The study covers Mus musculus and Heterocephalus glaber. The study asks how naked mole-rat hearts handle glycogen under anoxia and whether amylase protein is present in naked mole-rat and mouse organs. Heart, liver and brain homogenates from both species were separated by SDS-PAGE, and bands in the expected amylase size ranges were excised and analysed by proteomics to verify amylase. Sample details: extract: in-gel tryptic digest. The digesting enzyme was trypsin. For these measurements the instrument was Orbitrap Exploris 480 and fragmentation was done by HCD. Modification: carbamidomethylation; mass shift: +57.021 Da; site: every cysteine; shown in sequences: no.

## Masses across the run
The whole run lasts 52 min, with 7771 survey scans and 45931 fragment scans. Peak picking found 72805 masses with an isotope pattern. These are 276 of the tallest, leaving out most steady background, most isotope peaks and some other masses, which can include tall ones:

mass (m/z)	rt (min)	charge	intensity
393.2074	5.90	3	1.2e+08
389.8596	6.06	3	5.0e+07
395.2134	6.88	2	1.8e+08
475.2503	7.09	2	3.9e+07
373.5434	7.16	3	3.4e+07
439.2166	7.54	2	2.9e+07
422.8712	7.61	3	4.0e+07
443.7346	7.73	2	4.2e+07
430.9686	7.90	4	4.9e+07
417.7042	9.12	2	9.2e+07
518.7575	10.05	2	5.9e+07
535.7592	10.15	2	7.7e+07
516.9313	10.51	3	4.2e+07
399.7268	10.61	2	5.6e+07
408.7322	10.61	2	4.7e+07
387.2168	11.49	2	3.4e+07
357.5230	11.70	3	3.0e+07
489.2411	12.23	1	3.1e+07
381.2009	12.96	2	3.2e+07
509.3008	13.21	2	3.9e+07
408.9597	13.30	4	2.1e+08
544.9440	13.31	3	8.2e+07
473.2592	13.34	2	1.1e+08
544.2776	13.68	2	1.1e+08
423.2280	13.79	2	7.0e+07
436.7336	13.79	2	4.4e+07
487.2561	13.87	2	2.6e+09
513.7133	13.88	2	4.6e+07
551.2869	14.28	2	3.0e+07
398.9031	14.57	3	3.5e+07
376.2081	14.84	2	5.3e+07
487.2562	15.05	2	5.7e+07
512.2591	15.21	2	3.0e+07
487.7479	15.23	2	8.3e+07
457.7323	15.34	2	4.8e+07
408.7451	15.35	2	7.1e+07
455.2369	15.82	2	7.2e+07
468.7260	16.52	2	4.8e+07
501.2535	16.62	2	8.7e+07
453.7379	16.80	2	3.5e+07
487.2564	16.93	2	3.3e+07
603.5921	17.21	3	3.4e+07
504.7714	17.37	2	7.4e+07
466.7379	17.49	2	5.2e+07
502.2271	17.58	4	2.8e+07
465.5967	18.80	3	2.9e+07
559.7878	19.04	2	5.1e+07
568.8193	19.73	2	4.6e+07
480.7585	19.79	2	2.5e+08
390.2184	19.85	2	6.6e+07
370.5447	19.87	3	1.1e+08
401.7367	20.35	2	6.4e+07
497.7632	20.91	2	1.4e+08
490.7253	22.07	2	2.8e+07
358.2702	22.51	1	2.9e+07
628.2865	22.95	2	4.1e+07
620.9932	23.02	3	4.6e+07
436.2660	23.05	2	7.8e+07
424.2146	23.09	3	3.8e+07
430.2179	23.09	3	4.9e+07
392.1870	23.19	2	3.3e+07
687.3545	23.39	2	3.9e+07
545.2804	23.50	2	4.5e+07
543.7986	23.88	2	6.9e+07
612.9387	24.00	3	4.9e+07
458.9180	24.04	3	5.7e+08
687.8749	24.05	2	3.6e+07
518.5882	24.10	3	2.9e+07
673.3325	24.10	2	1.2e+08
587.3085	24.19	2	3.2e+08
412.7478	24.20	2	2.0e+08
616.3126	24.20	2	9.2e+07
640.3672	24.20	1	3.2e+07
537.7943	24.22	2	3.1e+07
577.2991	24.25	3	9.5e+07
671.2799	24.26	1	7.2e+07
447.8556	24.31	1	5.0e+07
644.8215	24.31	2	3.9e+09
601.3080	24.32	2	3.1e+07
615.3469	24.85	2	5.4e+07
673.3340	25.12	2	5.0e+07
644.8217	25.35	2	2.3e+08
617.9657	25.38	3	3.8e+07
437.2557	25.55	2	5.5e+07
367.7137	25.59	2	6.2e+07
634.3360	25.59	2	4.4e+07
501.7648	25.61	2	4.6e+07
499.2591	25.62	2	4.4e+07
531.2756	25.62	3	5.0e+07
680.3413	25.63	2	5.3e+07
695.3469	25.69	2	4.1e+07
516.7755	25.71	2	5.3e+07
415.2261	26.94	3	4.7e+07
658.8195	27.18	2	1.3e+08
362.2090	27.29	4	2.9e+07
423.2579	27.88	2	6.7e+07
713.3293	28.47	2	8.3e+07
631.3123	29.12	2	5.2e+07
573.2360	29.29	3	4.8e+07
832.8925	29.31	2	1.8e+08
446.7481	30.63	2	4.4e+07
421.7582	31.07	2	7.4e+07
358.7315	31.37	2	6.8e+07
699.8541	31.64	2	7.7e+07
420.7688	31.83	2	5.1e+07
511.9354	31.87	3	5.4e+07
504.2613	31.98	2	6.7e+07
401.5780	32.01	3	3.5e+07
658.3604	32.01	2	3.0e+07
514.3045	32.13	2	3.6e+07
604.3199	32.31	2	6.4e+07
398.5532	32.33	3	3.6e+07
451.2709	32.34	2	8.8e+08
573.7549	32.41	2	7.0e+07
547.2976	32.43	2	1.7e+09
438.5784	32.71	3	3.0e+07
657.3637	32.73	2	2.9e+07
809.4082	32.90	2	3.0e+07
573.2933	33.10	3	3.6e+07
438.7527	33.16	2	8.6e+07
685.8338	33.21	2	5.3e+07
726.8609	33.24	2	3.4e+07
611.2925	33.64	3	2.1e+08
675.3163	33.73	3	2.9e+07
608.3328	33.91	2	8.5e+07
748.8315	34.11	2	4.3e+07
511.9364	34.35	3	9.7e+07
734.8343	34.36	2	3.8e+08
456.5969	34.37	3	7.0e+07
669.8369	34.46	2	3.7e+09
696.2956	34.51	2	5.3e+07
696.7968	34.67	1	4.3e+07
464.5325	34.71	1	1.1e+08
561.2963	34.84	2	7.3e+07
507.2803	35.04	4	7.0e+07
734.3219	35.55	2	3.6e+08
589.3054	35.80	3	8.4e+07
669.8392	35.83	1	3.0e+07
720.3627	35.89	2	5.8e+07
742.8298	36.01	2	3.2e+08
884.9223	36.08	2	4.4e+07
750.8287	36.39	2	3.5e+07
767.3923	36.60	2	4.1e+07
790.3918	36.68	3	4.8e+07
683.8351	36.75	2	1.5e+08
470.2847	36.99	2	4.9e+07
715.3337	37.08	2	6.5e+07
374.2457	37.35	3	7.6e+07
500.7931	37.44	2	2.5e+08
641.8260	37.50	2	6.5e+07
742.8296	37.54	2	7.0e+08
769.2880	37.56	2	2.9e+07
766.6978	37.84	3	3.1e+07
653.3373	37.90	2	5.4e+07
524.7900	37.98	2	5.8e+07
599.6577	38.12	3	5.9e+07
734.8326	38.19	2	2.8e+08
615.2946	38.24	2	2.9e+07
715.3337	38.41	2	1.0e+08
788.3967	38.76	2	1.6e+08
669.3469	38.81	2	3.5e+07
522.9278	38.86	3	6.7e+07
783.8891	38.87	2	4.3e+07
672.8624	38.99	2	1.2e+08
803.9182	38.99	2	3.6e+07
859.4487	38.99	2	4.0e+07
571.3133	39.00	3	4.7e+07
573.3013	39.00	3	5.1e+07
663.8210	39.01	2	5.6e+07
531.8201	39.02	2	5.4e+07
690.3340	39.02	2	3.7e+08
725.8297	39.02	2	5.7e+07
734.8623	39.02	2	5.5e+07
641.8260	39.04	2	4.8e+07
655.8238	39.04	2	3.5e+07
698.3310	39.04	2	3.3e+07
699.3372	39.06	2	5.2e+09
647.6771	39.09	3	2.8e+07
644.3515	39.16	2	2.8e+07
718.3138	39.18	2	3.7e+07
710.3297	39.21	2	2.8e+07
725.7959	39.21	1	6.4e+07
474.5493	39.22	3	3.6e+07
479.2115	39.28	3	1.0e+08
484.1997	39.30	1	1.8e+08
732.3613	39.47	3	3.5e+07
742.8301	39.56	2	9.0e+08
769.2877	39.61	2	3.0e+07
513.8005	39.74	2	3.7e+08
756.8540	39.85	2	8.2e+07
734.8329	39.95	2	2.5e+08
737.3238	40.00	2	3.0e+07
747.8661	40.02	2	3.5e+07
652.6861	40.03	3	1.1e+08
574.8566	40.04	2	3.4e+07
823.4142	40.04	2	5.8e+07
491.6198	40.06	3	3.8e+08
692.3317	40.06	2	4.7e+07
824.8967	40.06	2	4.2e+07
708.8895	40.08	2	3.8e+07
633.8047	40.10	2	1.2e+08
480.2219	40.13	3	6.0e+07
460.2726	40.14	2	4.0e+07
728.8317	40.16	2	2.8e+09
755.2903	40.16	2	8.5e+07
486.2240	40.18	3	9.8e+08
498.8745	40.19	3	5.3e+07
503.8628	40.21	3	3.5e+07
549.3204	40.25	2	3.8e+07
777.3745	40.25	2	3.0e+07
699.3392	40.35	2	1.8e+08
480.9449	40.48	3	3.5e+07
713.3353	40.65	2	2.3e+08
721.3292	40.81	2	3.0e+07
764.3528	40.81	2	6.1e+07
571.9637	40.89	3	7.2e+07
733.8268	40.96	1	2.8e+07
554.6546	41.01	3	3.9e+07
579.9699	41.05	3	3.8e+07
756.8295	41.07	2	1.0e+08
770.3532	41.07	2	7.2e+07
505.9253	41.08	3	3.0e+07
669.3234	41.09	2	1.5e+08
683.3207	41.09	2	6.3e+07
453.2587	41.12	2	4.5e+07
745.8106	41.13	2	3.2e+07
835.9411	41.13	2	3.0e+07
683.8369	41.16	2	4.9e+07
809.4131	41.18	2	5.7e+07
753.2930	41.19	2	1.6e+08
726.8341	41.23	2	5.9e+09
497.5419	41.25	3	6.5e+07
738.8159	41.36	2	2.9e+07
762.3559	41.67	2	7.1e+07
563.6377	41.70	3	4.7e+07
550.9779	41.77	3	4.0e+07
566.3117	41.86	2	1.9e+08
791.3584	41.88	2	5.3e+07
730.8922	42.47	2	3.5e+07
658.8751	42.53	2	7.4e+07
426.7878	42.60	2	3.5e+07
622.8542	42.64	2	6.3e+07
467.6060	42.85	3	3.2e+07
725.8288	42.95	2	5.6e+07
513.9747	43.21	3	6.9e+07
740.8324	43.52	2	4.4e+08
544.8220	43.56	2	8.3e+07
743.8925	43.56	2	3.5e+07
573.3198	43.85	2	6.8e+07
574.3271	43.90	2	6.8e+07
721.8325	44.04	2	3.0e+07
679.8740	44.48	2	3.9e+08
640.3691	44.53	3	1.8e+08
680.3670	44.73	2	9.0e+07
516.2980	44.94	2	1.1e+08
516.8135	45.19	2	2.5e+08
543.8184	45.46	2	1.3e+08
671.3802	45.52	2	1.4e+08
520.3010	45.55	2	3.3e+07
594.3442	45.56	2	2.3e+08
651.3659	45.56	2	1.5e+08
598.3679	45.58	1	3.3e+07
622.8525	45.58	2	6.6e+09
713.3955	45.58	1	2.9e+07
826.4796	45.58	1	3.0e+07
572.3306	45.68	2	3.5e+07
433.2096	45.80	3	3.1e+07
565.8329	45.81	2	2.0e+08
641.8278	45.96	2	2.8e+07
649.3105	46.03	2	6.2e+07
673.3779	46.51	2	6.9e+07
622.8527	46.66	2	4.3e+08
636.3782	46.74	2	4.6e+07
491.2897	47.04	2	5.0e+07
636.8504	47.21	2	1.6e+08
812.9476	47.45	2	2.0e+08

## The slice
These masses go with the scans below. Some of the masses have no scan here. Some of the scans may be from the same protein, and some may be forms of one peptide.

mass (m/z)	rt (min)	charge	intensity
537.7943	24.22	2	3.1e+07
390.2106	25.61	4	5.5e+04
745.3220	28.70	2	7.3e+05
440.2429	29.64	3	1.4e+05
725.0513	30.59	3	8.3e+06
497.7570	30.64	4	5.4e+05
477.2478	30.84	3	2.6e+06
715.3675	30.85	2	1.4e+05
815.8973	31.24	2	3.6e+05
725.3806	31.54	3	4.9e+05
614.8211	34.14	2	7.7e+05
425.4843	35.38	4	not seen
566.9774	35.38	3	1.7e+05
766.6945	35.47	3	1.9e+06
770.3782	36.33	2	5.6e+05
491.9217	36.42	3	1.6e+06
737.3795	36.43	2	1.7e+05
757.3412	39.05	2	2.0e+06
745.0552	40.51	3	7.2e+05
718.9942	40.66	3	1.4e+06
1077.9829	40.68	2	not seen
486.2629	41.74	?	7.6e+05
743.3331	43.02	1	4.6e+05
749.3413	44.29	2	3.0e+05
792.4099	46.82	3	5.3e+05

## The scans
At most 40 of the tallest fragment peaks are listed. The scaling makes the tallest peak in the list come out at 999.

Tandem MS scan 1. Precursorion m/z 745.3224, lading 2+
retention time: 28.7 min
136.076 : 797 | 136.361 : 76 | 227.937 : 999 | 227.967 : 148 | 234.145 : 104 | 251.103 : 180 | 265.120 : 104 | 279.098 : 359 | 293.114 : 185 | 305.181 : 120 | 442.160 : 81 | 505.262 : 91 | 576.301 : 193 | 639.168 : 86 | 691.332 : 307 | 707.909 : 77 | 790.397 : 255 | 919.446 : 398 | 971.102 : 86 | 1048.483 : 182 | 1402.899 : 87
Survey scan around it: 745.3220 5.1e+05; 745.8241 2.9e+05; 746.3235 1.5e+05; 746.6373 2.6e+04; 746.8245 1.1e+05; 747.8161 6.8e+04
Best match: YDYEEVDAEAASK
Probability correct: 0.99
Protein: Phosphoglucomutase-1 (PGM1, A0A0N8EUL9, Heterocephalus glaber)
Peak assignments:
136.076 : 797 imm Y | 136.361 : 76 unknown | 227.937 : 999 unknown | 227.967 : 148 unknown | 234.145 : 104 y2 | 251.103 : 180 a2 | 265.120 : 104 internal-YE-28 | 279.098 : 359 b2 | 293.114 : 185 internal-YE | 305.181 : 120 y3 | 442.160 : 81 b3 | 505.262 : 91 y5 | 576.301 : 193 y6 | 639.168 : 86 unknown | 691.332 : 307 y7 | 707.909 : 77 unknown | 790.397 : 255 y8 | 919.446 : 398 y9 | 971.102 : 86 unknown | 1048.483 : 182 y10 | 1402.899 : 87 unknown

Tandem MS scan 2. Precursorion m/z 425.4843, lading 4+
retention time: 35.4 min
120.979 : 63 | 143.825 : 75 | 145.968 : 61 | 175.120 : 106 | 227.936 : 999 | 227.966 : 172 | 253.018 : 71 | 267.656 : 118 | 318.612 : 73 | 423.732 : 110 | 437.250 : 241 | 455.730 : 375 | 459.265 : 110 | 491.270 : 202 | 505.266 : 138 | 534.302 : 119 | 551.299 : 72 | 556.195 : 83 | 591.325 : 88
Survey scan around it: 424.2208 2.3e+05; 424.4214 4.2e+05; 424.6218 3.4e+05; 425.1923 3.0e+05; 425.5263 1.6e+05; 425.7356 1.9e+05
Best match: IRIDAM(ox)HGVVGPYVR
Probability correct: 0.90
Protein: Phosphoglucomutase-1 (PGM1, A0A0N8EUL9, Heterocephalus glaber)
Peak assignments:
120.979 : 63 unknown | 143.825 : 75 unknown | 145.968 : 61 unknown | 175.120 : 106 y1 | 227.936 : 999 unknown | 227.966 : 172 unknown | 253.018 : 71 unknown | 267.656 : 118 y4^2+ | 318.612 : 73 unknown | 423.732 : 110 unknown | 437.250 : 241 y3 | 455.730 : 375 b8^2+ | 459.265 : 110 unknown | 491.270 : 202 unknown | 505.266 : 138 b9^2+ | 534.302 : 119 y4 | 551.299 : 72 unknown | 556.195 : 83 unknown | 591.325 : 88 y5

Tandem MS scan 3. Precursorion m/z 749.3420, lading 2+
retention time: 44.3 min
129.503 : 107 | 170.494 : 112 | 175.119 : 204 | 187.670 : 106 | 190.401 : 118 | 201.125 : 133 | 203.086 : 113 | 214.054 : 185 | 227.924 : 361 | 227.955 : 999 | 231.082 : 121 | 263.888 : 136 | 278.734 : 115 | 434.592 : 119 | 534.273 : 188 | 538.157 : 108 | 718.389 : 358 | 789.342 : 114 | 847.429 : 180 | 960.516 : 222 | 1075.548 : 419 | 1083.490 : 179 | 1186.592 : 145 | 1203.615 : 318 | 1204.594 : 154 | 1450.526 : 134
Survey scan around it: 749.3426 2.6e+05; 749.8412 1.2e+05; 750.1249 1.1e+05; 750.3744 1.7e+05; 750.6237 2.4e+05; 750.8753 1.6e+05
Best match: M(ox)M(ox)QDLEALMLDR
Probability correct: 0.99
Protein: Phosphoglucomutase-1 (PGM1, A0A0N8EUL9, Heterocephalus glaber)
Peak assignments:
129.503 : 107 unknown | 170.494 : 112 unknown | 175.119 : 204 y1 | 187.670 : 106 unknown | 190.401 : 118 unknown | 201.125 : 133 unknown | 203.086 : 113 unknown | 214.054 : 185 unknown | 227.924 : 361 unknown | 227.955 : 999 unknown | 231.082 : 121 unknown | 263.888 : 136 unknown | 278.734 : 115 unknown | 434.592 : 119 unknown | 534.273 : 188 y4 | 538.157 : 108 b4 | 718.389 : 358 y6 | 789.342 : 114 unknown | 847.429 : 180 y7 | 960.516 : 222 y8 | 1075.548 : 419 y9 | 1083.490 : 179 unknown | 1186.592 : 145 y10-17 | 1203.615 : 318 y10 | 1204.594 : 154 unknown | 1450.526 : 134 unknown

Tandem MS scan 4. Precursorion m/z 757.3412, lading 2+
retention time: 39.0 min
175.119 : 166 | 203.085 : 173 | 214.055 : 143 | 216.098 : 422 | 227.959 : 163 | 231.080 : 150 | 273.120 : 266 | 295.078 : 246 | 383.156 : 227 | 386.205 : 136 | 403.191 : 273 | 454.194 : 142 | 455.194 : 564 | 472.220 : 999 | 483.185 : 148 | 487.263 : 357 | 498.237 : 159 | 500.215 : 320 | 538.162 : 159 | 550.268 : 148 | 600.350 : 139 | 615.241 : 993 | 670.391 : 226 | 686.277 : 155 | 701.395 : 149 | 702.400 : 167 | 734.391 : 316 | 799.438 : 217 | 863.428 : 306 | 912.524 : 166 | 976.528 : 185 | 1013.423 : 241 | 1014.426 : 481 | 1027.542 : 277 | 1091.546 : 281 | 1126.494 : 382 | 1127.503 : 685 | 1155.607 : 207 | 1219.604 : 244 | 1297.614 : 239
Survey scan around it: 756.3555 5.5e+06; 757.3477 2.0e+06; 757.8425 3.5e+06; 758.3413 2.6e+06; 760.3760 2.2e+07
Compared with scan 3, this peptide measures about 16.00 Da heavier. Recurring here: scan 3's b4 and y1. Shifted by that mass: scan 3's y4 to 550.27, y6 to 734.39, y7 to 863.43, y8 to 976.53, y9 to 1091.55.
Best match: MM(diox)QDLEALM(ox)LDR
Probability correct: 0.60
Alternative assignments: M(diox)MQDLEALM(ox)LDR (prob. 0.30)
The doubt is over which residue is modified.
Protein: Phosphoglucomutase-1 (PGM1, A0A0N8EUL9, Heterocephalus glaber)
Peak assignments (top candidate):
175.119 : 166 y1 | 203.085 : 173 unknown | 214.055 : 143 unknown | 216.098 : 422 unknown | 227.959 : 163 unknown | 231.080 : 150 unknown | 273.120 : 266 y2-17 | 295.078 : 246 b2 | 383.156 : 227 unknown | 386.205 : 136 y3-17 | 403.191 : 273 unknown | 454.194 : 142 unknown | 455.194 : 564 unknown | 472.220 : 999 unknown | 483.185 : 148 unknown | 487.263 : 357 unknown | 498.237 : 159 unknown | 500.215 : 320 unknown | 538.162 : 159 b4 | 550.268 : 148 y4 | 600.350 : 139 unknown | 615.241 : 993 unknown | 670.391 : 226 y6-64 | 686.277 : 155 unknown | 701.395 : 149 unknown | 702.400 : 167 unknown | 734.391 : 316 y6 | 799.438 : 217 y7-64 | 863.428 : 306 y7 | 912.524 : 166 y8-64 | 976.528 : 185 y8 | 1013.423 : 241 unknown | 1014.426 : 481 unknown | 1027.542 : 277 y9-64 | 1091.546 : 281 y9 | 1126.494 : 382 unknown | 1127.503 : 685 unknown | 1155.607 : 207 y10-64 | 1219.604 : 244 y10 | 1297.614 : 239 unknown

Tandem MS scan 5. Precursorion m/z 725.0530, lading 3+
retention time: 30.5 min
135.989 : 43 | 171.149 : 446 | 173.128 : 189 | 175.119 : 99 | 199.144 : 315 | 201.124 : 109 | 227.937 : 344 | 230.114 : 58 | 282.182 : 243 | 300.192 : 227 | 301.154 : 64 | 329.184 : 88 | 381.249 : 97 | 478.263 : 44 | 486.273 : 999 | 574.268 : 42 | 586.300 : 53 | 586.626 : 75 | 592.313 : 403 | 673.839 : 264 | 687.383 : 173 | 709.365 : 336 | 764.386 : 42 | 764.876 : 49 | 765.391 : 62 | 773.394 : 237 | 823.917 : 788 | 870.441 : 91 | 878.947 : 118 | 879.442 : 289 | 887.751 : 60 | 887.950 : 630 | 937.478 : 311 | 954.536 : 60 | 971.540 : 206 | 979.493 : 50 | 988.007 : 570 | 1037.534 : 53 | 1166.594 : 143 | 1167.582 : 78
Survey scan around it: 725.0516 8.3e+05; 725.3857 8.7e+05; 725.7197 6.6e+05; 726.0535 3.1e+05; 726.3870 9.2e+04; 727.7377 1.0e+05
Best match: VVTVQTQAYPDQRPGTSGLR
Probability correct: 0.99
Protein: Phosphoglucomutase-1 (PGM1, A0A0N8EUL9, Heterocephalus glaber)
Peak assignments:
135.989 : 43 unknown | 171.149 : 446 a2 | 173.128 : 189 internal-VT-28 | 175.119 : 99 y1 | 199.144 : 315 b2 | 201.124 : 109 internal-VT | 227.937 : 344 unknown | 230.114 : 58 internal-QT | 282.182 : 243 b3-18 | 300.192 : 227 b3 | 301.154 : 64 unknown | 329.184 : 88 internal-TVQ | 381.249 : 97 b4-18 | 478.263 : 44 unknown | 486.273 : 999 y9^2+ | 574.268 : 42 unknown | 586.300 : 53 unknown | 586.626 : 75 unknown | 592.313 : 403 y11^2+ | 673.839 : 264 y12^2+ | 687.383 : 173 y7 | 709.365 : 336 y13^2+ | 764.386 : 42 y14-18^2+ | 764.876 : 49 y14-17^2+ | 765.391 : 62 unknown | 773.394 : 237 y14^2+ | 823.917 : 788 y15^2+ | 870.441 : 91 unknown | 878.947 : 118 y16-18^2+ | 879.442 : 289 y16-17^2+ | 887.751 : 60 unknown | 887.950 : 630 y16^2+ | 937.478 : 311 y17^2+ | 954.536 : 60 unknown | 971.540 : 206 y9 | 979.493 : 50 y18-17^2+ | 988.007 : 570 y18^2+ | 1037.534 : 53 y19^2+ | 1166.594 : 143 y11-17 | 1167.582 : 78 unknown

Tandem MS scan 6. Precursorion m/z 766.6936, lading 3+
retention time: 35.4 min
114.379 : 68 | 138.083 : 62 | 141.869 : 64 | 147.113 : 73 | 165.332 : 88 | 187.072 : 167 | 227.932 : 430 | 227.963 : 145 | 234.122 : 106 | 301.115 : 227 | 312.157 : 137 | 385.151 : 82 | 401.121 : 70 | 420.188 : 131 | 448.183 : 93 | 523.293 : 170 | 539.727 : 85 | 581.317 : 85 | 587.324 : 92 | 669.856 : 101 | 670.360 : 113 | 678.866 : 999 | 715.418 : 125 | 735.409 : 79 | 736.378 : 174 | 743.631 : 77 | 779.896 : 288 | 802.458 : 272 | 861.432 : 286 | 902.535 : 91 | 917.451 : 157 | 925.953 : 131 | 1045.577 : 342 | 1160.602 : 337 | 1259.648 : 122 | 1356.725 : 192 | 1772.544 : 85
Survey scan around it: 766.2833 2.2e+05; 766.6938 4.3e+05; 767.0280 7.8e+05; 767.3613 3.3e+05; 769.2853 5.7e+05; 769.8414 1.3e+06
Best match: ADNFEYSDPVDGSVSKNQGLR
Probability correct: 0.99
Protein: Phosphoglucomutase-1 (PGM1, A0A0N8EUL9, Heterocephalus glaber)
Peak assignments:
114.379 : 68 unknown | 138.083 : 62 unknown | 141.869 : 64 unknown | 147.113 : 73 unknown | 165.332 : 88 unknown | 187.072 : 167 b2 | 227.932 : 430 unknown | 227.963 : 145 unknown | 234.122 : 106 unknown | 301.115 : 227 b3 | 312.157 : 137 internal-DPV | 385.151 : 82 unknown | 401.121 : 70 unknown | 420.188 : 131 a4 | 448.183 : 93 b4 | 523.293 : 170 y10^2+ | 539.727 : 85 unknown | 581.317 : 85 unknown | 587.324 : 92 y5 | 669.856 : 101 y13-18^2+ | 670.360 : 113 y13-17^2+ | 678.866 : 999 y13^2+ | 715.418 : 125 y6 | 735.409 : 79 unknown | 736.378 : 174 y14^2+ | 743.631 : 77 unknown | 779.896 : 288 y15^2+ | 802.458 : 272 y7 | 861.432 : 286 y16^2+ | 902.535 : 91 unknown | 917.451 : 157 unknown | 925.953 : 131 y17^2+ | 1045.577 : 342 y10 | 1160.602 : 337 y11 | 1259.648 : 122 unknown | 1356.725 : 192 y13 | 1772.544 : 85 unknown

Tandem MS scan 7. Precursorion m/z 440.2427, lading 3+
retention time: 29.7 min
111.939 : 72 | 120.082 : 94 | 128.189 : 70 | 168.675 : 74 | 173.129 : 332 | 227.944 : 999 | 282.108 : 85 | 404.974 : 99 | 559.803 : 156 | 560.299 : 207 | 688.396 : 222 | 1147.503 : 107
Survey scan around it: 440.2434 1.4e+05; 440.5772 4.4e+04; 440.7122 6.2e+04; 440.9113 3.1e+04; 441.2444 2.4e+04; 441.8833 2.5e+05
Best match: SLDTTIKTFHR
Probability correct: 0.90
Protein: Protein S100-A9 (S100a9, A0AAX6QA00, Heterocephalus glaber)
Peak assignments:
111.939 : 72 unknown | 120.082 : 94 imm F | 128.189 : 70 unknown | 168.675 : 74 unknown | 173.129 : 332 a2 | 227.944 : 999 unknown | 282.108 : 85 unknown | 404.974 : 99 unknown | 559.803 : 156 y9^2+ | 560.299 : 207 y4 | 688.396 : 222 y5 | 1147.503 : 107 unknown

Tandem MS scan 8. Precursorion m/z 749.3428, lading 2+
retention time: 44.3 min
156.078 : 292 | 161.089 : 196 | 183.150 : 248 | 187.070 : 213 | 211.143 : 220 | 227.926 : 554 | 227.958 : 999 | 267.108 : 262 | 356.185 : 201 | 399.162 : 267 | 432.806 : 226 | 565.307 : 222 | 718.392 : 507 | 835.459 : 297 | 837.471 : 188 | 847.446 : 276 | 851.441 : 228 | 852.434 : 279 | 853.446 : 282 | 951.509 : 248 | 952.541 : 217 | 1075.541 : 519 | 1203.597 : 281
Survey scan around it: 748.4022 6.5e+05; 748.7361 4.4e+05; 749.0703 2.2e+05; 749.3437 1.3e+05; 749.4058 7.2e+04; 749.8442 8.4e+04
Same precursor as scan 3 and at about the same time. Recurring here: scan 3's y6, y7, y9 and y10.
Best match: M(ox)M(ox)QDLEALMLDR
Probability correct: 0.90
Protein: Phosphoglucomutase-1 (PGM1, A0A0N8EUL9, Heterocephalus glaber)
Peak assignments:
156.078 : 292 unknown | 161.089 : 196 unknown | 183.150 : 248 unknown | 187.070 : 213 unknown | 211.143 : 220 unknown | 227.926 : 554 unknown | 227.958 : 999 unknown | 267.108 : 262 unknown | 356.185 : 201 unknown | 399.162 : 267 unknown | 432.806 : 226 unknown | 565.307 : 222 unknown | 718.392 : 507 y6 | 835.459 : 297 unknown | 837.471 : 188 unknown | 847.446 : 276 y7 | 851.441 : 228 unknown | 852.434 : 279 unknown | 853.446 : 282 unknown | 951.509 : 248 unknown | 952.541 : 217 unknown | 1075.541 : 519 y9 | 1203.597 : 281 y10

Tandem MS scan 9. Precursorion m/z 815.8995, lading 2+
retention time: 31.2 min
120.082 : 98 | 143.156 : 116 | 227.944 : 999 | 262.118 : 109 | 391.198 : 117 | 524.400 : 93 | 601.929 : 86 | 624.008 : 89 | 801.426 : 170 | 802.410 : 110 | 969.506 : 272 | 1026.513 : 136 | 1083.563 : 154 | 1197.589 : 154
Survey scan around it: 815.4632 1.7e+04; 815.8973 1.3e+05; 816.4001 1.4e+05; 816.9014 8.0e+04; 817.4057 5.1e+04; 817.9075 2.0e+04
Best match: FNTANGGPAPEAITDR
Probability correct: 0.90
Protein: Phosphoglucomutase-1 (PGM1, A0A0N8EUL9, Heterocephalus glaber)
Peak assignments:
120.082 : 98 imm F | 143.156 : 116 unknown | 227.944 : 999 unknown | 262.118 : 109 b2 | 391.198 : 117 y3 | 524.400 : 93 unknown | 601.929 : 86 unknown | 624.008 : 89 unknown | 801.426 : 170 y7 | 802.410 : 110 unknown | 969.506 : 272 y9 | 1026.513 : 136 y10 | 1083.563 : 154 y11 | 1197.589 : 154 y12

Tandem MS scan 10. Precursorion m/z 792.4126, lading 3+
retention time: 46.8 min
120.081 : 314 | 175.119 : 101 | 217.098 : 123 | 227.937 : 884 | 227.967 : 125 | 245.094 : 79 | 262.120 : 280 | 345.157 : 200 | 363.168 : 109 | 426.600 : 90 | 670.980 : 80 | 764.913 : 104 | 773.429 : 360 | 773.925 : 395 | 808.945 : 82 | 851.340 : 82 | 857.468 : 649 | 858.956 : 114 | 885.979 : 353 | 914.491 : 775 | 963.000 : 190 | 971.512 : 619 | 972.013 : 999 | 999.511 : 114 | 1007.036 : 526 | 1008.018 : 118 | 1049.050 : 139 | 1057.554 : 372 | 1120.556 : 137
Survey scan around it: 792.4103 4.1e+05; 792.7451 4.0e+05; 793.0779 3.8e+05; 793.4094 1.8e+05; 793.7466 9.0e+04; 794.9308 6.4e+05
Best match: FNTANGGPAPEAITDRIFQISR
Probability correct: 0.90
Protein: Phosphoglucomutase-1 (PGM1, A0A0N8EUL9, Heterocephalus glaber)
Peak assignments:
120.081 : 314 imm F | 175.119 : 101 y1 | 217.098 : 123 unknown | 227.937 : 884 unknown | 227.967 : 125 unknown | 245.094 : 79 b2-17 | 262.120 : 280 b2 | 345.157 : 200 b3-18 | 363.168 : 109 b3 | 426.600 : 90 unknown | 670.980 : 80 unknown | 764.913 : 104 y13-17^2+ | 773.429 : 360 y13^2+ | 773.925 : 395 y13^2+ isotope | 808.945 : 82 y14^2+ | 851.340 : 82 unknown | 857.468 : 649 y15^2+ | 858.956 : 114 unknown | 885.979 : 353 y16^2+ | 914.491 : 775 y17^2+ | 963.000 : 190 y18-17^2+ | 971.512 : 619 y18^2+ | 972.013 : 999 y18^2+ isotope | 999.511 : 114 unknown | 1007.036 : 526 y19^2+ | 1008.018 : 118 unknown | 1049.050 : 139 y20-17^2+ | 1057.554 : 372 b20^2+ | 1120.556 : 137 unknown

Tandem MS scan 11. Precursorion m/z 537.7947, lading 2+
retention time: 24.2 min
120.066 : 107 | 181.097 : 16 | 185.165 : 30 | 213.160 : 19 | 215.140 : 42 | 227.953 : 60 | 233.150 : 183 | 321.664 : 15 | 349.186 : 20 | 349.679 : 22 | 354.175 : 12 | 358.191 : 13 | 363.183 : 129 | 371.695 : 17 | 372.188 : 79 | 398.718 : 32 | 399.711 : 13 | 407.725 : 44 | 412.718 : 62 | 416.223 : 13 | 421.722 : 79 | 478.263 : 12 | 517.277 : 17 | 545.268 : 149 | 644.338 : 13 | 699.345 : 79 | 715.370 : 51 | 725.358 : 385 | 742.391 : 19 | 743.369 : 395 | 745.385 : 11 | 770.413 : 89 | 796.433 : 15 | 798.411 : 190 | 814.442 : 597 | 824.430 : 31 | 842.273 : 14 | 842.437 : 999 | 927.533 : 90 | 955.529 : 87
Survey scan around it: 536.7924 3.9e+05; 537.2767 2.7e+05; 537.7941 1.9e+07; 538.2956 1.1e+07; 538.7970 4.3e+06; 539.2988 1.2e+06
Best match: TGRTEPTVIT
Probability correct: 0.99
Protein: Phosphoglucomutase-1 (PGM1, A0A0N8EUL9, Heterocephalus glaber)
Peak assignments:
120.066 : 107 y1 | 181.097 : 16 unknown | 185.165 : 30 internal-VI-28 | 213.160 : 19 internal-VI | 215.140 : 42 y2-18 | 227.953 : 60 unknown | 233.150 : 183 y2 | 321.664 : 15 b6^2+ | 349.186 : 20 unknown | 349.679 : 22 unknown | 354.175 : 12 unknown | 358.191 : 13 unknown | 363.183 : 129 b7-18^2+ | 371.695 : 17 unknown | 372.188 : 79 b7^2+ | 398.718 : 32 unknown | 399.711 : 13 unknown | 407.725 : 44 unknown | 412.718 : 62 b8-18^2+ | 416.223 : 13 b4 | 421.722 : 79 b8^2+ | 478.263 : 12 b9^2+ | 517.277 : 17 a5 | 545.268 : 149 b5 | 644.338 : 13 unknown | 699.345 : 79 unknown | 715.370 : 51 a7 | 725.358 : 385 b7-18 | 742.391 : 19 unknown | 743.369 : 395 b7 | 745.385 : 11 unknown | 770.413 : 89 unknown | 796.433 : 15 unknown | 798.411 : 190 unknown | 814.442 : 597 a8 | 824.430 : 31 b8-18 | 842.273 : 14 unknown | 842.437 : 999 b8 | 927.533 : 90 a9 | 955.529 : 87 b9

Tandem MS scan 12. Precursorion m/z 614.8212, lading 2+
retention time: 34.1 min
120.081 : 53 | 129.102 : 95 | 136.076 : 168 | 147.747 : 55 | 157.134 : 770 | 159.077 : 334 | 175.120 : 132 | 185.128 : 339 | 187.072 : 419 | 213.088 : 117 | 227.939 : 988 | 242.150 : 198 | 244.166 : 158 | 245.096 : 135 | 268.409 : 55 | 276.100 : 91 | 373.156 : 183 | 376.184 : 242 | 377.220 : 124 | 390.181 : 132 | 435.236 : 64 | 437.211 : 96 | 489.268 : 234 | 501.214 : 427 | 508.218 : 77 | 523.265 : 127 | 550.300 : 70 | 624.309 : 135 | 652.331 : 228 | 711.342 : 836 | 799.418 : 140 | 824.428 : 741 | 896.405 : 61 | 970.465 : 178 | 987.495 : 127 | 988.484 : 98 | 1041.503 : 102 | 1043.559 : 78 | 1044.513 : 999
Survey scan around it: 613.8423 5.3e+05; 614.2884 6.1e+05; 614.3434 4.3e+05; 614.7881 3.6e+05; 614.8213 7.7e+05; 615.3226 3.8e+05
Best match: AIGYLSTGYQR
Probability correct: 0.99
Protein: Alpha-2-macroglobulin (GW7_17301, G5BPM1, Heterocephalus glaber)
Peak assignments:
120.081 : 53 unknown | 129.102 : 95 unknown | 136.076 : 168 imm Y | 147.747 : 55 unknown | 157.134 : 770 a2 | 159.077 : 334 internal-TG | 175.120 : 132 y1 | 185.128 : 339 b2 | 187.072 : 419 unknown | 213.088 : 117 unknown | 227.939 : 988 unknown | 242.150 : 198 b3 | 244.166 : 158 unknown | 245.096 : 135 unknown | 268.409 : 55 unknown | 276.100 : 91 unknown | 373.156 : 183 unknown | 376.184 : 242 unknown | 377.220 : 124 unknown | 390.181 : 132 unknown | 435.236 : 64 unknown | 437.211 : 96 unknown | 489.268 : 234 unknown | 501.214 : 427 unknown | 508.218 : 77 unknown | 523.265 : 127 y4 | 550.300 : 70 unknown | 624.309 : 135 y5 | 652.331 : 228 unknown | 711.342 : 836 y6 | 799.418 : 140 unknown | 824.428 : 741 y7 | 896.405 : 61 unknown | 970.465 : 178 y8-17 | 987.495 : 127 y8 | 988.484 : 98 unknown | 1041.503 : 102 unknown | 1043.559 : 78 unknown | 1044.513 : 999 y9

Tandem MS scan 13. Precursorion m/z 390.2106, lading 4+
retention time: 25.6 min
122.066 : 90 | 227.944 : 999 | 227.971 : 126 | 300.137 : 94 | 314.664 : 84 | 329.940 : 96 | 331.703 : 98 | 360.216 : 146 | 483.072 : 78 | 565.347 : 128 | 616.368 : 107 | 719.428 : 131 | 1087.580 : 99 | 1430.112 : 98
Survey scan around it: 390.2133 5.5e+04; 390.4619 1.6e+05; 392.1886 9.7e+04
Best match: IDAM(ox)HGVVGPYVRK
Probability correct: 0.60
Alternative assignments: another sequence or form (prob. 0.40)
Protein: Phosphoglucomutase-1 (PGM1, A0A0N8EUL9, Heterocephalus glaber), if the peptide is right
Peak assignments:
122.066 : 90 unknown | 227.944 : 999 unknown | 227.971 : 126 unknown | 300.137 : 94 unknown | 314.664 : 84 unknown | 329.940 : 96 unknown | 331.703 : 98 y5^2+ | 360.216 : 146 y6^2+ | 483.072 : 78 unknown | 565.347 : 128 y4 | 616.368 : 107 unknown | 719.428 : 131 y6 | 1087.580 : 99 unknown | 1430.112 : 98 unknown

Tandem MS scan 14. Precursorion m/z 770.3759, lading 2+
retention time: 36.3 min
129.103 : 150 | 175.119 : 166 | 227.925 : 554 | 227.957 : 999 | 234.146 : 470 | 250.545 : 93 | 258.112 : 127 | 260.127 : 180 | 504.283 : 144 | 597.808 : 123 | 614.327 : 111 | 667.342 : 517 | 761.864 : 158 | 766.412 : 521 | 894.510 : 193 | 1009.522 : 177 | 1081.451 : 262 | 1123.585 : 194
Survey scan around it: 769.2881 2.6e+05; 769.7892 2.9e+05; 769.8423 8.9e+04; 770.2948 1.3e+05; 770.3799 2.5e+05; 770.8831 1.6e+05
Best match: (pyro)-QFSANDKVYTVER
Probability correct: 0.99
Protein: a variant or close relative of Phosphoglucomutase-1 (PGM1, A0A0N8EUL9, Heterocephalus glaber)
Peak assignments:
129.103 : 150 unknown | 175.119 : 166 y1 | 227.925 : 554 unknown | 227.957 : 999 unknown | 234.146 : 470 unknown | 250.545 : 93 unknown | 258.112 : 127 unknown | 260.127 : 180 unknown | 504.283 : 144 y4 | 597.808 : 123 y10^2+ | 614.327 : 111 unknown | 667.342 : 517 y5 | 761.864 : 158 p-17^2+ | 766.412 : 521 y6 | 894.510 : 193 y7 | 1009.522 : 177 y8 | 1081.451 : 262 unknown | 1123.585 : 194 y9

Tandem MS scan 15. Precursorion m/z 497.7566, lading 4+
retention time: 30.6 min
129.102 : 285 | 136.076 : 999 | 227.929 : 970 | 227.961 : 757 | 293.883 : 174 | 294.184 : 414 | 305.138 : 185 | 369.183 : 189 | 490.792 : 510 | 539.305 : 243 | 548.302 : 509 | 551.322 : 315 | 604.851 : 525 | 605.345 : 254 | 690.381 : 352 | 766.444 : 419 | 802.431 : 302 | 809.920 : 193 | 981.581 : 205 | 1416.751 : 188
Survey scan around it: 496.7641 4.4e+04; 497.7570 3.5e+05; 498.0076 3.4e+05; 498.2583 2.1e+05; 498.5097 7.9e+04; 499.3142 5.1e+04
Best match: YSTQEGNLDTLSKKEFK
Probability correct: 0.90
Protein: Protein S100-A9 (S100a9, A0AAX6QA00, Heterocephalus glaber)
Peak assignments:
129.102 : 285 y1-18 | 136.076 : 999 imm Y | 227.929 : 970 unknown | 227.961 : 757 unknown | 293.883 : 174 unknown | 294.184 : 414 y2 | 305.138 : 185 unknown | 369.183 : 189 unknown | 490.792 : 510 y8^2+ | 539.305 : 243 y9-18^2+ | 548.302 : 509 y9^2+ | 551.322 : 315 y4 | 604.851 : 525 y10^2+ | 605.345 : 254 unknown | 690.381 : 352 y12^2+ | 766.444 : 419 y6 | 802.431 : 302 unknown | 809.920 : 193 y14-18^2+ | 981.581 : 205 unknown | 1416.751 : 188 unknown

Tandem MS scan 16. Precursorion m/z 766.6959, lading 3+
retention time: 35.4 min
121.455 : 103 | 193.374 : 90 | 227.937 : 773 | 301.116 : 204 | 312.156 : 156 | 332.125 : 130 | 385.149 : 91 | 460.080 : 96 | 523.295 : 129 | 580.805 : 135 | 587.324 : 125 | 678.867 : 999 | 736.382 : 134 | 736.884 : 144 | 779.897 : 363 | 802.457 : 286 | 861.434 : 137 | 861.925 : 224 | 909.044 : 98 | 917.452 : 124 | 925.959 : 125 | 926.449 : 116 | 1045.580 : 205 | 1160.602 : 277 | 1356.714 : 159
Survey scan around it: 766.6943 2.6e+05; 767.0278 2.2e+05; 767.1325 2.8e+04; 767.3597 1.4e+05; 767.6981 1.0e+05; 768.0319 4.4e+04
Same precursor as scan 6 and at about the same time. Shared peaks include that scan's y10^2+, y11, y13, y13^2+, y14^2+, y15^2+, y16^2+ and y17^2+.
Best match: ADNFEYSDPVDGSVSKNQGLR
Probability correct: 0.99
Protein: Phosphoglucomutase-1 (PGM1, A0A0N8EUL9, Heterocephalus glaber)
Peak assignments:
121.455 : 103 unknown | 193.374 : 90 unknown | 227.937 : 773 unknown | 301.116 : 204 b3 | 312.156 : 156 internal-DPV | 332.125 : 130 unknown | 385.149 : 91 unknown | 460.080 : 96 unknown | 523.295 : 129 y10^2+ | 580.805 : 135 y11^2+ | 587.324 : 125 y5 | 678.867 : 999 y13^2+ | 736.382 : 134 y14^2+ | 736.884 : 144 y14^2+ isotope | 779.897 : 363 y15^2+ | 802.457 : 286 y7 | 861.434 : 137 y16^2+ | 861.925 : 224 unknown | 909.044 : 98 unknown | 917.452 : 124 y17-17^2+ | 925.959 : 125 y17^2+ | 926.449 : 116 unknown | 1045.580 : 205 y10 | 1160.602 : 277 y11 | 1356.714 : 159 y13

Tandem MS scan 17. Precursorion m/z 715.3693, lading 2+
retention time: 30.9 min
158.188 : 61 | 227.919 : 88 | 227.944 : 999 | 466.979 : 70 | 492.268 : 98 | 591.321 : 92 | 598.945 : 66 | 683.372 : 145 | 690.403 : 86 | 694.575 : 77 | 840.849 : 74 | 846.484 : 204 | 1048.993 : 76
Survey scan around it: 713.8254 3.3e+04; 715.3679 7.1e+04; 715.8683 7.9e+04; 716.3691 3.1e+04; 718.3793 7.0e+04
Best match: IDAM(ox)HGVVGPYVR
Probability correct: 0.90
Protein: Phosphoglucomutase-1 (PGM1, A0A0N8EUL9, Heterocephalus glaber)
Peak assignments:
158.188 : 61 unknown | 227.919 : 88 unknown | 227.944 : 999 unknown | 466.979 : 70 unknown | 492.268 : 98 y9^2+ | 591.321 : 92 y5 | 598.945 : 66 unknown | 683.372 : 145 p-64^2+ | 690.403 : 86 y6 | 694.575 : 77 unknown | 840.849 : 74 unknown | 846.484 : 204 y8 | 1048.993 : 76 unknown

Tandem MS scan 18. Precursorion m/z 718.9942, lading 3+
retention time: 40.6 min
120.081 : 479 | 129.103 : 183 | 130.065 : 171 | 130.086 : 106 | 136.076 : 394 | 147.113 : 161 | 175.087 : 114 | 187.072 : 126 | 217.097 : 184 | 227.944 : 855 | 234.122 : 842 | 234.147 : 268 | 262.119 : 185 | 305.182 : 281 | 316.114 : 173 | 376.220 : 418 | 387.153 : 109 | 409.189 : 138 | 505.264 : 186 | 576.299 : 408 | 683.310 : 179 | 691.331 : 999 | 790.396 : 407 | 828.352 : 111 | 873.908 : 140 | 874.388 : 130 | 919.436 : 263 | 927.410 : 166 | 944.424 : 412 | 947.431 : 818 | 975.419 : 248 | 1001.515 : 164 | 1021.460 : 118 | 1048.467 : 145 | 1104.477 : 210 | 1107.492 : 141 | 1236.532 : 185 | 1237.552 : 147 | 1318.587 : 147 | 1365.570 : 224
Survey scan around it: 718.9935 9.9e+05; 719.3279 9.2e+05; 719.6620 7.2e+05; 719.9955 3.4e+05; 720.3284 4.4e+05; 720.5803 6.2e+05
Relative to scan 1, this peptide measures about 665.33 Da heavier. Shared peaks include that scan's y2, y3, y5, y6, y7, y8, y9 and y10. Moved by the same mass: scan 1's b2 to 944.42 (b7 here), b3 to 1107.49 (b8 here).
Best match: NFFTRYDYEEVDAEAASK
Probability correct: 0.99
Protein: Phosphoglucomutase-1 (PGM1, A0A0N8EUL9, Heterocephalus glaber)
Peak assignments:
120.081 : 479 imm F | 129.103 : 183 y1-18 | 130.065 : 171 unknown | 130.086 : 106 y1-17 | 136.076 : 394 imm Y | 147.113 : 161 y1 | 175.087 : 114 unknown | 187.072 : 126 internal-DA | 217.097 : 184 unknown | 227.944 : 855 unknown | 234.122 : 842 a2 | 234.147 : 268 y2 | 262.119 : 185 b2 | 305.182 : 281 y3 | 316.114 : 173 internal-DAE | 376.220 : 418 y4 | 387.153 : 109 internal-DAEA | 409.189 : 138 b3 | 505.264 : 186 y5 | 576.299 : 408 y6 | 683.310 : 179 unknown | 691.331 : 999 y7 | 790.396 : 407 y8 | 828.352 : 111 unknown | 873.908 : 140 y15^2+ | 874.388 : 130 unknown | 919.436 : 263 y9 | 927.410 : 166 b7-17 | 944.424 : 412 b7 | 947.431 : 818 y16^2+ | 975.419 : 248 unknown | 1001.515 : 164 unknown | 1021.460 : 118 unknown | 1048.467 : 145 y10 | 1104.477 : 210 unknown | 1107.492 : 141 b8 | 1236.532 : 185 b9 | 1237.552 : 147 unknown | 1318.587 : 147 unknown | 1365.570 : 224 b10

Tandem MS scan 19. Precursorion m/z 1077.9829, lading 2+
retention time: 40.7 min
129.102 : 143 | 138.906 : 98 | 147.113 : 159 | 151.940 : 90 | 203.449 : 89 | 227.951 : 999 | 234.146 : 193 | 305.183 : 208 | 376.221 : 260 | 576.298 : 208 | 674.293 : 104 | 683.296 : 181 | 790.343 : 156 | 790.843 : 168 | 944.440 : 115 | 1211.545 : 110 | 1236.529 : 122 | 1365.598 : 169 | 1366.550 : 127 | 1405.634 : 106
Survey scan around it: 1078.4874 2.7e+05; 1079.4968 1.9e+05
Same neutral mass as scan 18, at another charge and at about the same time. Shared peaks include scan 18's b7, b9, b10, y1, y2, y3, y4 and y6.
Best match: NFFTRYDYEEVDAEAASK
Probability correct: 0.90
Protein: Phosphoglucomutase-1 (PGM1, A0A0N8EUL9, Heterocephalus glaber)
Peak assignments:
129.102 : 143 y1-18 | 138.906 : 98 unknown | 147.113 : 159 y1 | 151.940 : 90 unknown | 203.449 : 89 unknown | 227.951 : 999 unknown | 234.146 : 193 y2 | 305.183 : 208 y3 | 376.221 : 260 y4 | 576.298 : 208 y6 | 674.293 : 104 y7-17 | 683.296 : 181 b10^2+ | 790.343 : 156 b12^2+ | 790.843 : 168 b12^2+ isotope | 944.440 : 115 b7 | 1211.545 : 110 y11 | 1236.529 : 122 b9 | 1365.598 : 169 b10 | 1366.550 : 127 unknown | 1405.634 : 106 unknown

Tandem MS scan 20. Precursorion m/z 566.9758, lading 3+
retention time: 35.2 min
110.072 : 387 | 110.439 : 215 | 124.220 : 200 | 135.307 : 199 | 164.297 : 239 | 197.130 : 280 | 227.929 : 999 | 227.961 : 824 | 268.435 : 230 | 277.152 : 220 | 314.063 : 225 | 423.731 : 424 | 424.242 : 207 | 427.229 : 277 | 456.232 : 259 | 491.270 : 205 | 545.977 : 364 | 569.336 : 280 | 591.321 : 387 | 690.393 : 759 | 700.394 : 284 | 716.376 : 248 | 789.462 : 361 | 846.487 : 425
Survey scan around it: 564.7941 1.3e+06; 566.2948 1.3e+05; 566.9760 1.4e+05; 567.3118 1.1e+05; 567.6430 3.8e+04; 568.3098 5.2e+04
Against scan 17, this peptide measures about 269.18 Da heavier. Shared peaks include that scan's y5, y6 and y8.
Best match: IRIDAM(ox)HGVVGPYVR
Probability correct: 0.90
Protein: Phosphoglucomutase-1 (PGM1, A0A0N8EUL9, Heterocephalus glaber)
Peak assignments:
110.072 : 387 imm H | 110.439 : 215 unknown | 124.220 : 200 unknown | 135.307 : 199 unknown | 164.297 : 239 unknown | 197.130 : 280 unknown | 227.929 : 999 unknown | 227.961 : 824 unknown | 268.435 : 230 unknown | 277.152 : 220 unknown | 314.063 : 225 unknown | 423.731 : 424 unknown | 424.242 : 207 unknown | 427.229 : 277 b7^2+ | 456.232 : 259 unknown | 491.270 : 205 unknown | 545.977 : 364 unknown | 569.336 : 280 b5 | 591.321 : 387 y5 | 690.393 : 759 y6 | 700.394 : 284 unknown | 716.376 : 248 b6 | 789.462 : 361 y7 | 846.487 : 425 y8

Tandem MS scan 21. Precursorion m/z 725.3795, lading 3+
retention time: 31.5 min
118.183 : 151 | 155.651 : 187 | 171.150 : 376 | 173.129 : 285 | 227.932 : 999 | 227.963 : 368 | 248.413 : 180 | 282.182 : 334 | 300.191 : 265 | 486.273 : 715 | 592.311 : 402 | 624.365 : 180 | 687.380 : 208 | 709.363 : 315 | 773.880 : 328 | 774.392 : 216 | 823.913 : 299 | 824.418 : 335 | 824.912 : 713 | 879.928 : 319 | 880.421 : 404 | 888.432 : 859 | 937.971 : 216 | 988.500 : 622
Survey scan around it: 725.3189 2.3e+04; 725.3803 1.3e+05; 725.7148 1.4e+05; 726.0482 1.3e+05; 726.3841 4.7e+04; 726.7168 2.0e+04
Relative to scan 5, the neutral mass is about 0.98 Da heavier. The peaks in common include that scan's b3, y7, y9^2+, y11^2+ and y13^2+. Moved by the same mass, divided by the ion's charge: that scan's y14^2+ to 773.88, y15^2+ to 824.42, y16^2+ to 888.43, y17^2+ to 937.97, y18^2+ to 988.50.
Best match: VVTVQTQ(deam)AYPDQRPGTSGLR
Probability correct: 0.70
Alternative assignments: VVTVQ(deam)TQAYPDQRPGTSGLR (prob. 0.20)
The doubt is over which residue is modified.
Protein: Phosphoglucomutase-1 (PGM1, A0A0N8EUL9, Heterocephalus glaber)
Peak assignments (top candidate):
118.183 : 151 unknown | 155.651 : 187 unknown | 171.150 : 376 a2 | 173.129 : 285 unknown | 227.932 : 999 unknown | 227.963 : 368 unknown | 248.413 : 180 unknown | 282.182 : 334 b3-18 | 300.191 : 265 b3 | 486.273 : 715 y9^2+ | 592.311 : 402 y11^2+ | 624.365 : 180 unknown | 687.380 : 208 y7 | 709.363 : 315 y13^2+ | 773.880 : 328 y14^2+ | 774.392 : 216 unknown | 823.913 : 299 unknown | 824.418 : 335 y15^2+ | 824.912 : 713 unknown | 879.928 : 319 y16-17^2+ | 880.421 : 404 unknown | 888.432 : 859 y16^2+ | 937.971 : 216 y17^2+ | 988.500 : 622 y18^2+

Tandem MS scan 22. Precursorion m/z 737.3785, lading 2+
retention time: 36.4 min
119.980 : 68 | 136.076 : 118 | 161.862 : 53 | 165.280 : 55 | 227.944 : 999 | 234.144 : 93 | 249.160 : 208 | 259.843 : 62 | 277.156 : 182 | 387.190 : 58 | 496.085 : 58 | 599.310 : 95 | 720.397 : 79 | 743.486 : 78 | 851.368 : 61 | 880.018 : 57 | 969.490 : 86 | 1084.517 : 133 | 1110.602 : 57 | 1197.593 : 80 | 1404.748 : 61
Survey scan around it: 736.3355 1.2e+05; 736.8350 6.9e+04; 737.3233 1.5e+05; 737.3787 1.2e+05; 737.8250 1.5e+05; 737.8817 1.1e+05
Best match: LYIDSYEKDISK
Probability correct: 0.90
Protein: Phosphoglucomutase-1 (PGM1, A0A0N8EUL9, Heterocephalus glaber)
Peak assignments:
119.980 : 68 unknown | 136.076 : 118 imm Y | 161.862 : 53 unknown | 165.280 : 55 unknown | 227.944 : 999 unknown | 234.144 : 93 y2 | 249.160 : 208 a2 | 259.843 : 62 unknown | 277.156 : 182 b2 | 387.190 : 58 unknown | 496.085 : 58 unknown | 599.310 : 95 y10^2+ | 720.397 : 79 unknown | 743.486 : 78 unknown | 851.368 : 61 unknown | 880.018 : 57 unknown | 969.490 : 86 y8 | 1084.517 : 133 y9 | 1110.602 : 57 unknown | 1197.593 : 80 y10 | 1404.748 : 61 unknown

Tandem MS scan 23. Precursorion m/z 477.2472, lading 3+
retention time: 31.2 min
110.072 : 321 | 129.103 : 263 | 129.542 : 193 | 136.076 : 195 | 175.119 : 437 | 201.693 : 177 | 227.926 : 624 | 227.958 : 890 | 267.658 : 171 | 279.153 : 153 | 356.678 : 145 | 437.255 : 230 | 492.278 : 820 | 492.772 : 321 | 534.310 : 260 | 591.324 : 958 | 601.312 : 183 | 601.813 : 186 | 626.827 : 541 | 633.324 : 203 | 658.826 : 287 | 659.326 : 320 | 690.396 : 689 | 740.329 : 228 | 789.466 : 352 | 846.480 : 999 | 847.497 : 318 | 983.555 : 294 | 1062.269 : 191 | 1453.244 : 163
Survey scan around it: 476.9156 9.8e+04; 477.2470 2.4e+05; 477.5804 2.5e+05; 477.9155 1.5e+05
Same neutral mass as scan 17, in a different charge state and at about the same time. Shared peaks include that scan's y5, y6, y8 and y9^2+.
Best match: IDAM(ox)HGVVGPYVR
Probability correct: 0.99
Protein: Phosphoglucomutase-1 (PGM1, A0A0N8EUL9, Heterocephalus glaber)
Peak assignments:
110.072 : 321 imm H | 129.103 : 263 unknown | 129.542 : 193 unknown | 136.076 : 195 imm Y | 175.119 : 437 y1 | 201.693 : 177 unknown | 227.926 : 624 unknown | 227.958 : 890 unknown | 267.658 : 171 y4^2+ | 279.153 : 153 unknown | 356.678 : 145 unknown | 437.255 : 230 y3 | 492.278 : 820 y9^2+ | 492.772 : 321 unknown | 534.310 : 260 y4 | 591.324 : 958 y5 | 601.312 : 183 y11^2+ | 601.813 : 186 y11^2+ isotope | 626.827 : 541 y12-64^2+ | 633.324 : 203 unknown | 658.826 : 287 y12^2+ | 659.326 : 320 y12^2+ isotope | 690.396 : 689 y6 | 740.329 : 228 b7 | 789.466 : 352 y7 | 846.480 : 999 y8 | 847.497 : 318 unknown | 983.555 : 294 y9 | 1062.269 : 191 unknown | 1453.244 : 163 unknown

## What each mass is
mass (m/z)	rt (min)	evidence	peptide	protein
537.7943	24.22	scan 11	TGRTEPTVIT	PGM1
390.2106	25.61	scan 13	IDAM(ox)HGVVGPYVRK (uncertain)	PGM1, if the peptide is right
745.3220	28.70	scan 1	YDYEEVDAEAASK	PGM1
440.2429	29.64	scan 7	SLDTTIKTFHR	S100a9
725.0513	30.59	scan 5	VVTVQTQAYPDQRPGTSGLR	PGM1
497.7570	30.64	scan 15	YSTQEGNLDTLSKKEFK	S100a9
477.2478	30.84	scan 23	IDAM(ox)HGVVGPYVR	PGM1
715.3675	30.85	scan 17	IDAM(ox)HGVVGPYVR	PGM1
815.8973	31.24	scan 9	FNTANGGPAPEAITDR	PGM1
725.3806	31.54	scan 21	VVTVQTQ(deam)AYPDQRPGTSGLR (site uncertain)	PGM1
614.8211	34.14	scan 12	AIGYLSTGYQR	Alpha-2-macroglobulin (G5BPM1)
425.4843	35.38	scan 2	IRIDAM(ox)HGVVGPYVR	PGM1
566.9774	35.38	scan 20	IRIDAM(ox)HGVVGPYVR	PGM1
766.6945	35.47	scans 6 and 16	ADNFEYSDPVDGSVSKNQGLR	PGM1
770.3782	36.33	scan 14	(pyro)-QFSANDKVYTVER	a variant or close relative of PGM1
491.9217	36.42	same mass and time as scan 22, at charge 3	LYIDSYEKDISK	PGM1
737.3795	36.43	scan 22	LYIDSYEKDISK	PGM1
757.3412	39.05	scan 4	MM(diox)QDLEALM(ox)LDR (site uncertain)	PGM1
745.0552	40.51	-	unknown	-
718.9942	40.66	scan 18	NFFTRYDYEEVDAEAASK	PGM1
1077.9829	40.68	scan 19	NFFTRYDYEEVDAEAASK	PGM1
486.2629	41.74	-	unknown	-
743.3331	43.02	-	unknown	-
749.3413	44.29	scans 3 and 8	M(ox)M(ox)QDLEALMLDR	PGM1
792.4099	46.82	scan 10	FNTANGGPAPEAITDRIFQISR	PGM1

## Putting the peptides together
- Scans 1, 2, 3, 4, 5, 6, 8, 9, 10, 11, 14, 16, 17, 18, 19, 20, 21, 22 and 23: 12 peptides of Phosphoglucomutase-1 (PGM1, A0A0N8EUL9, Heterocephalus glaber) or of its close relatives. Scan 13 may belong here too.
- Scans 7 and 15: 2 peptides of Protein S100-A9 (S100a9, A0AAX6QA00, Heterocephalus glaber). These scans cover residues 32-59 of its 139 residues.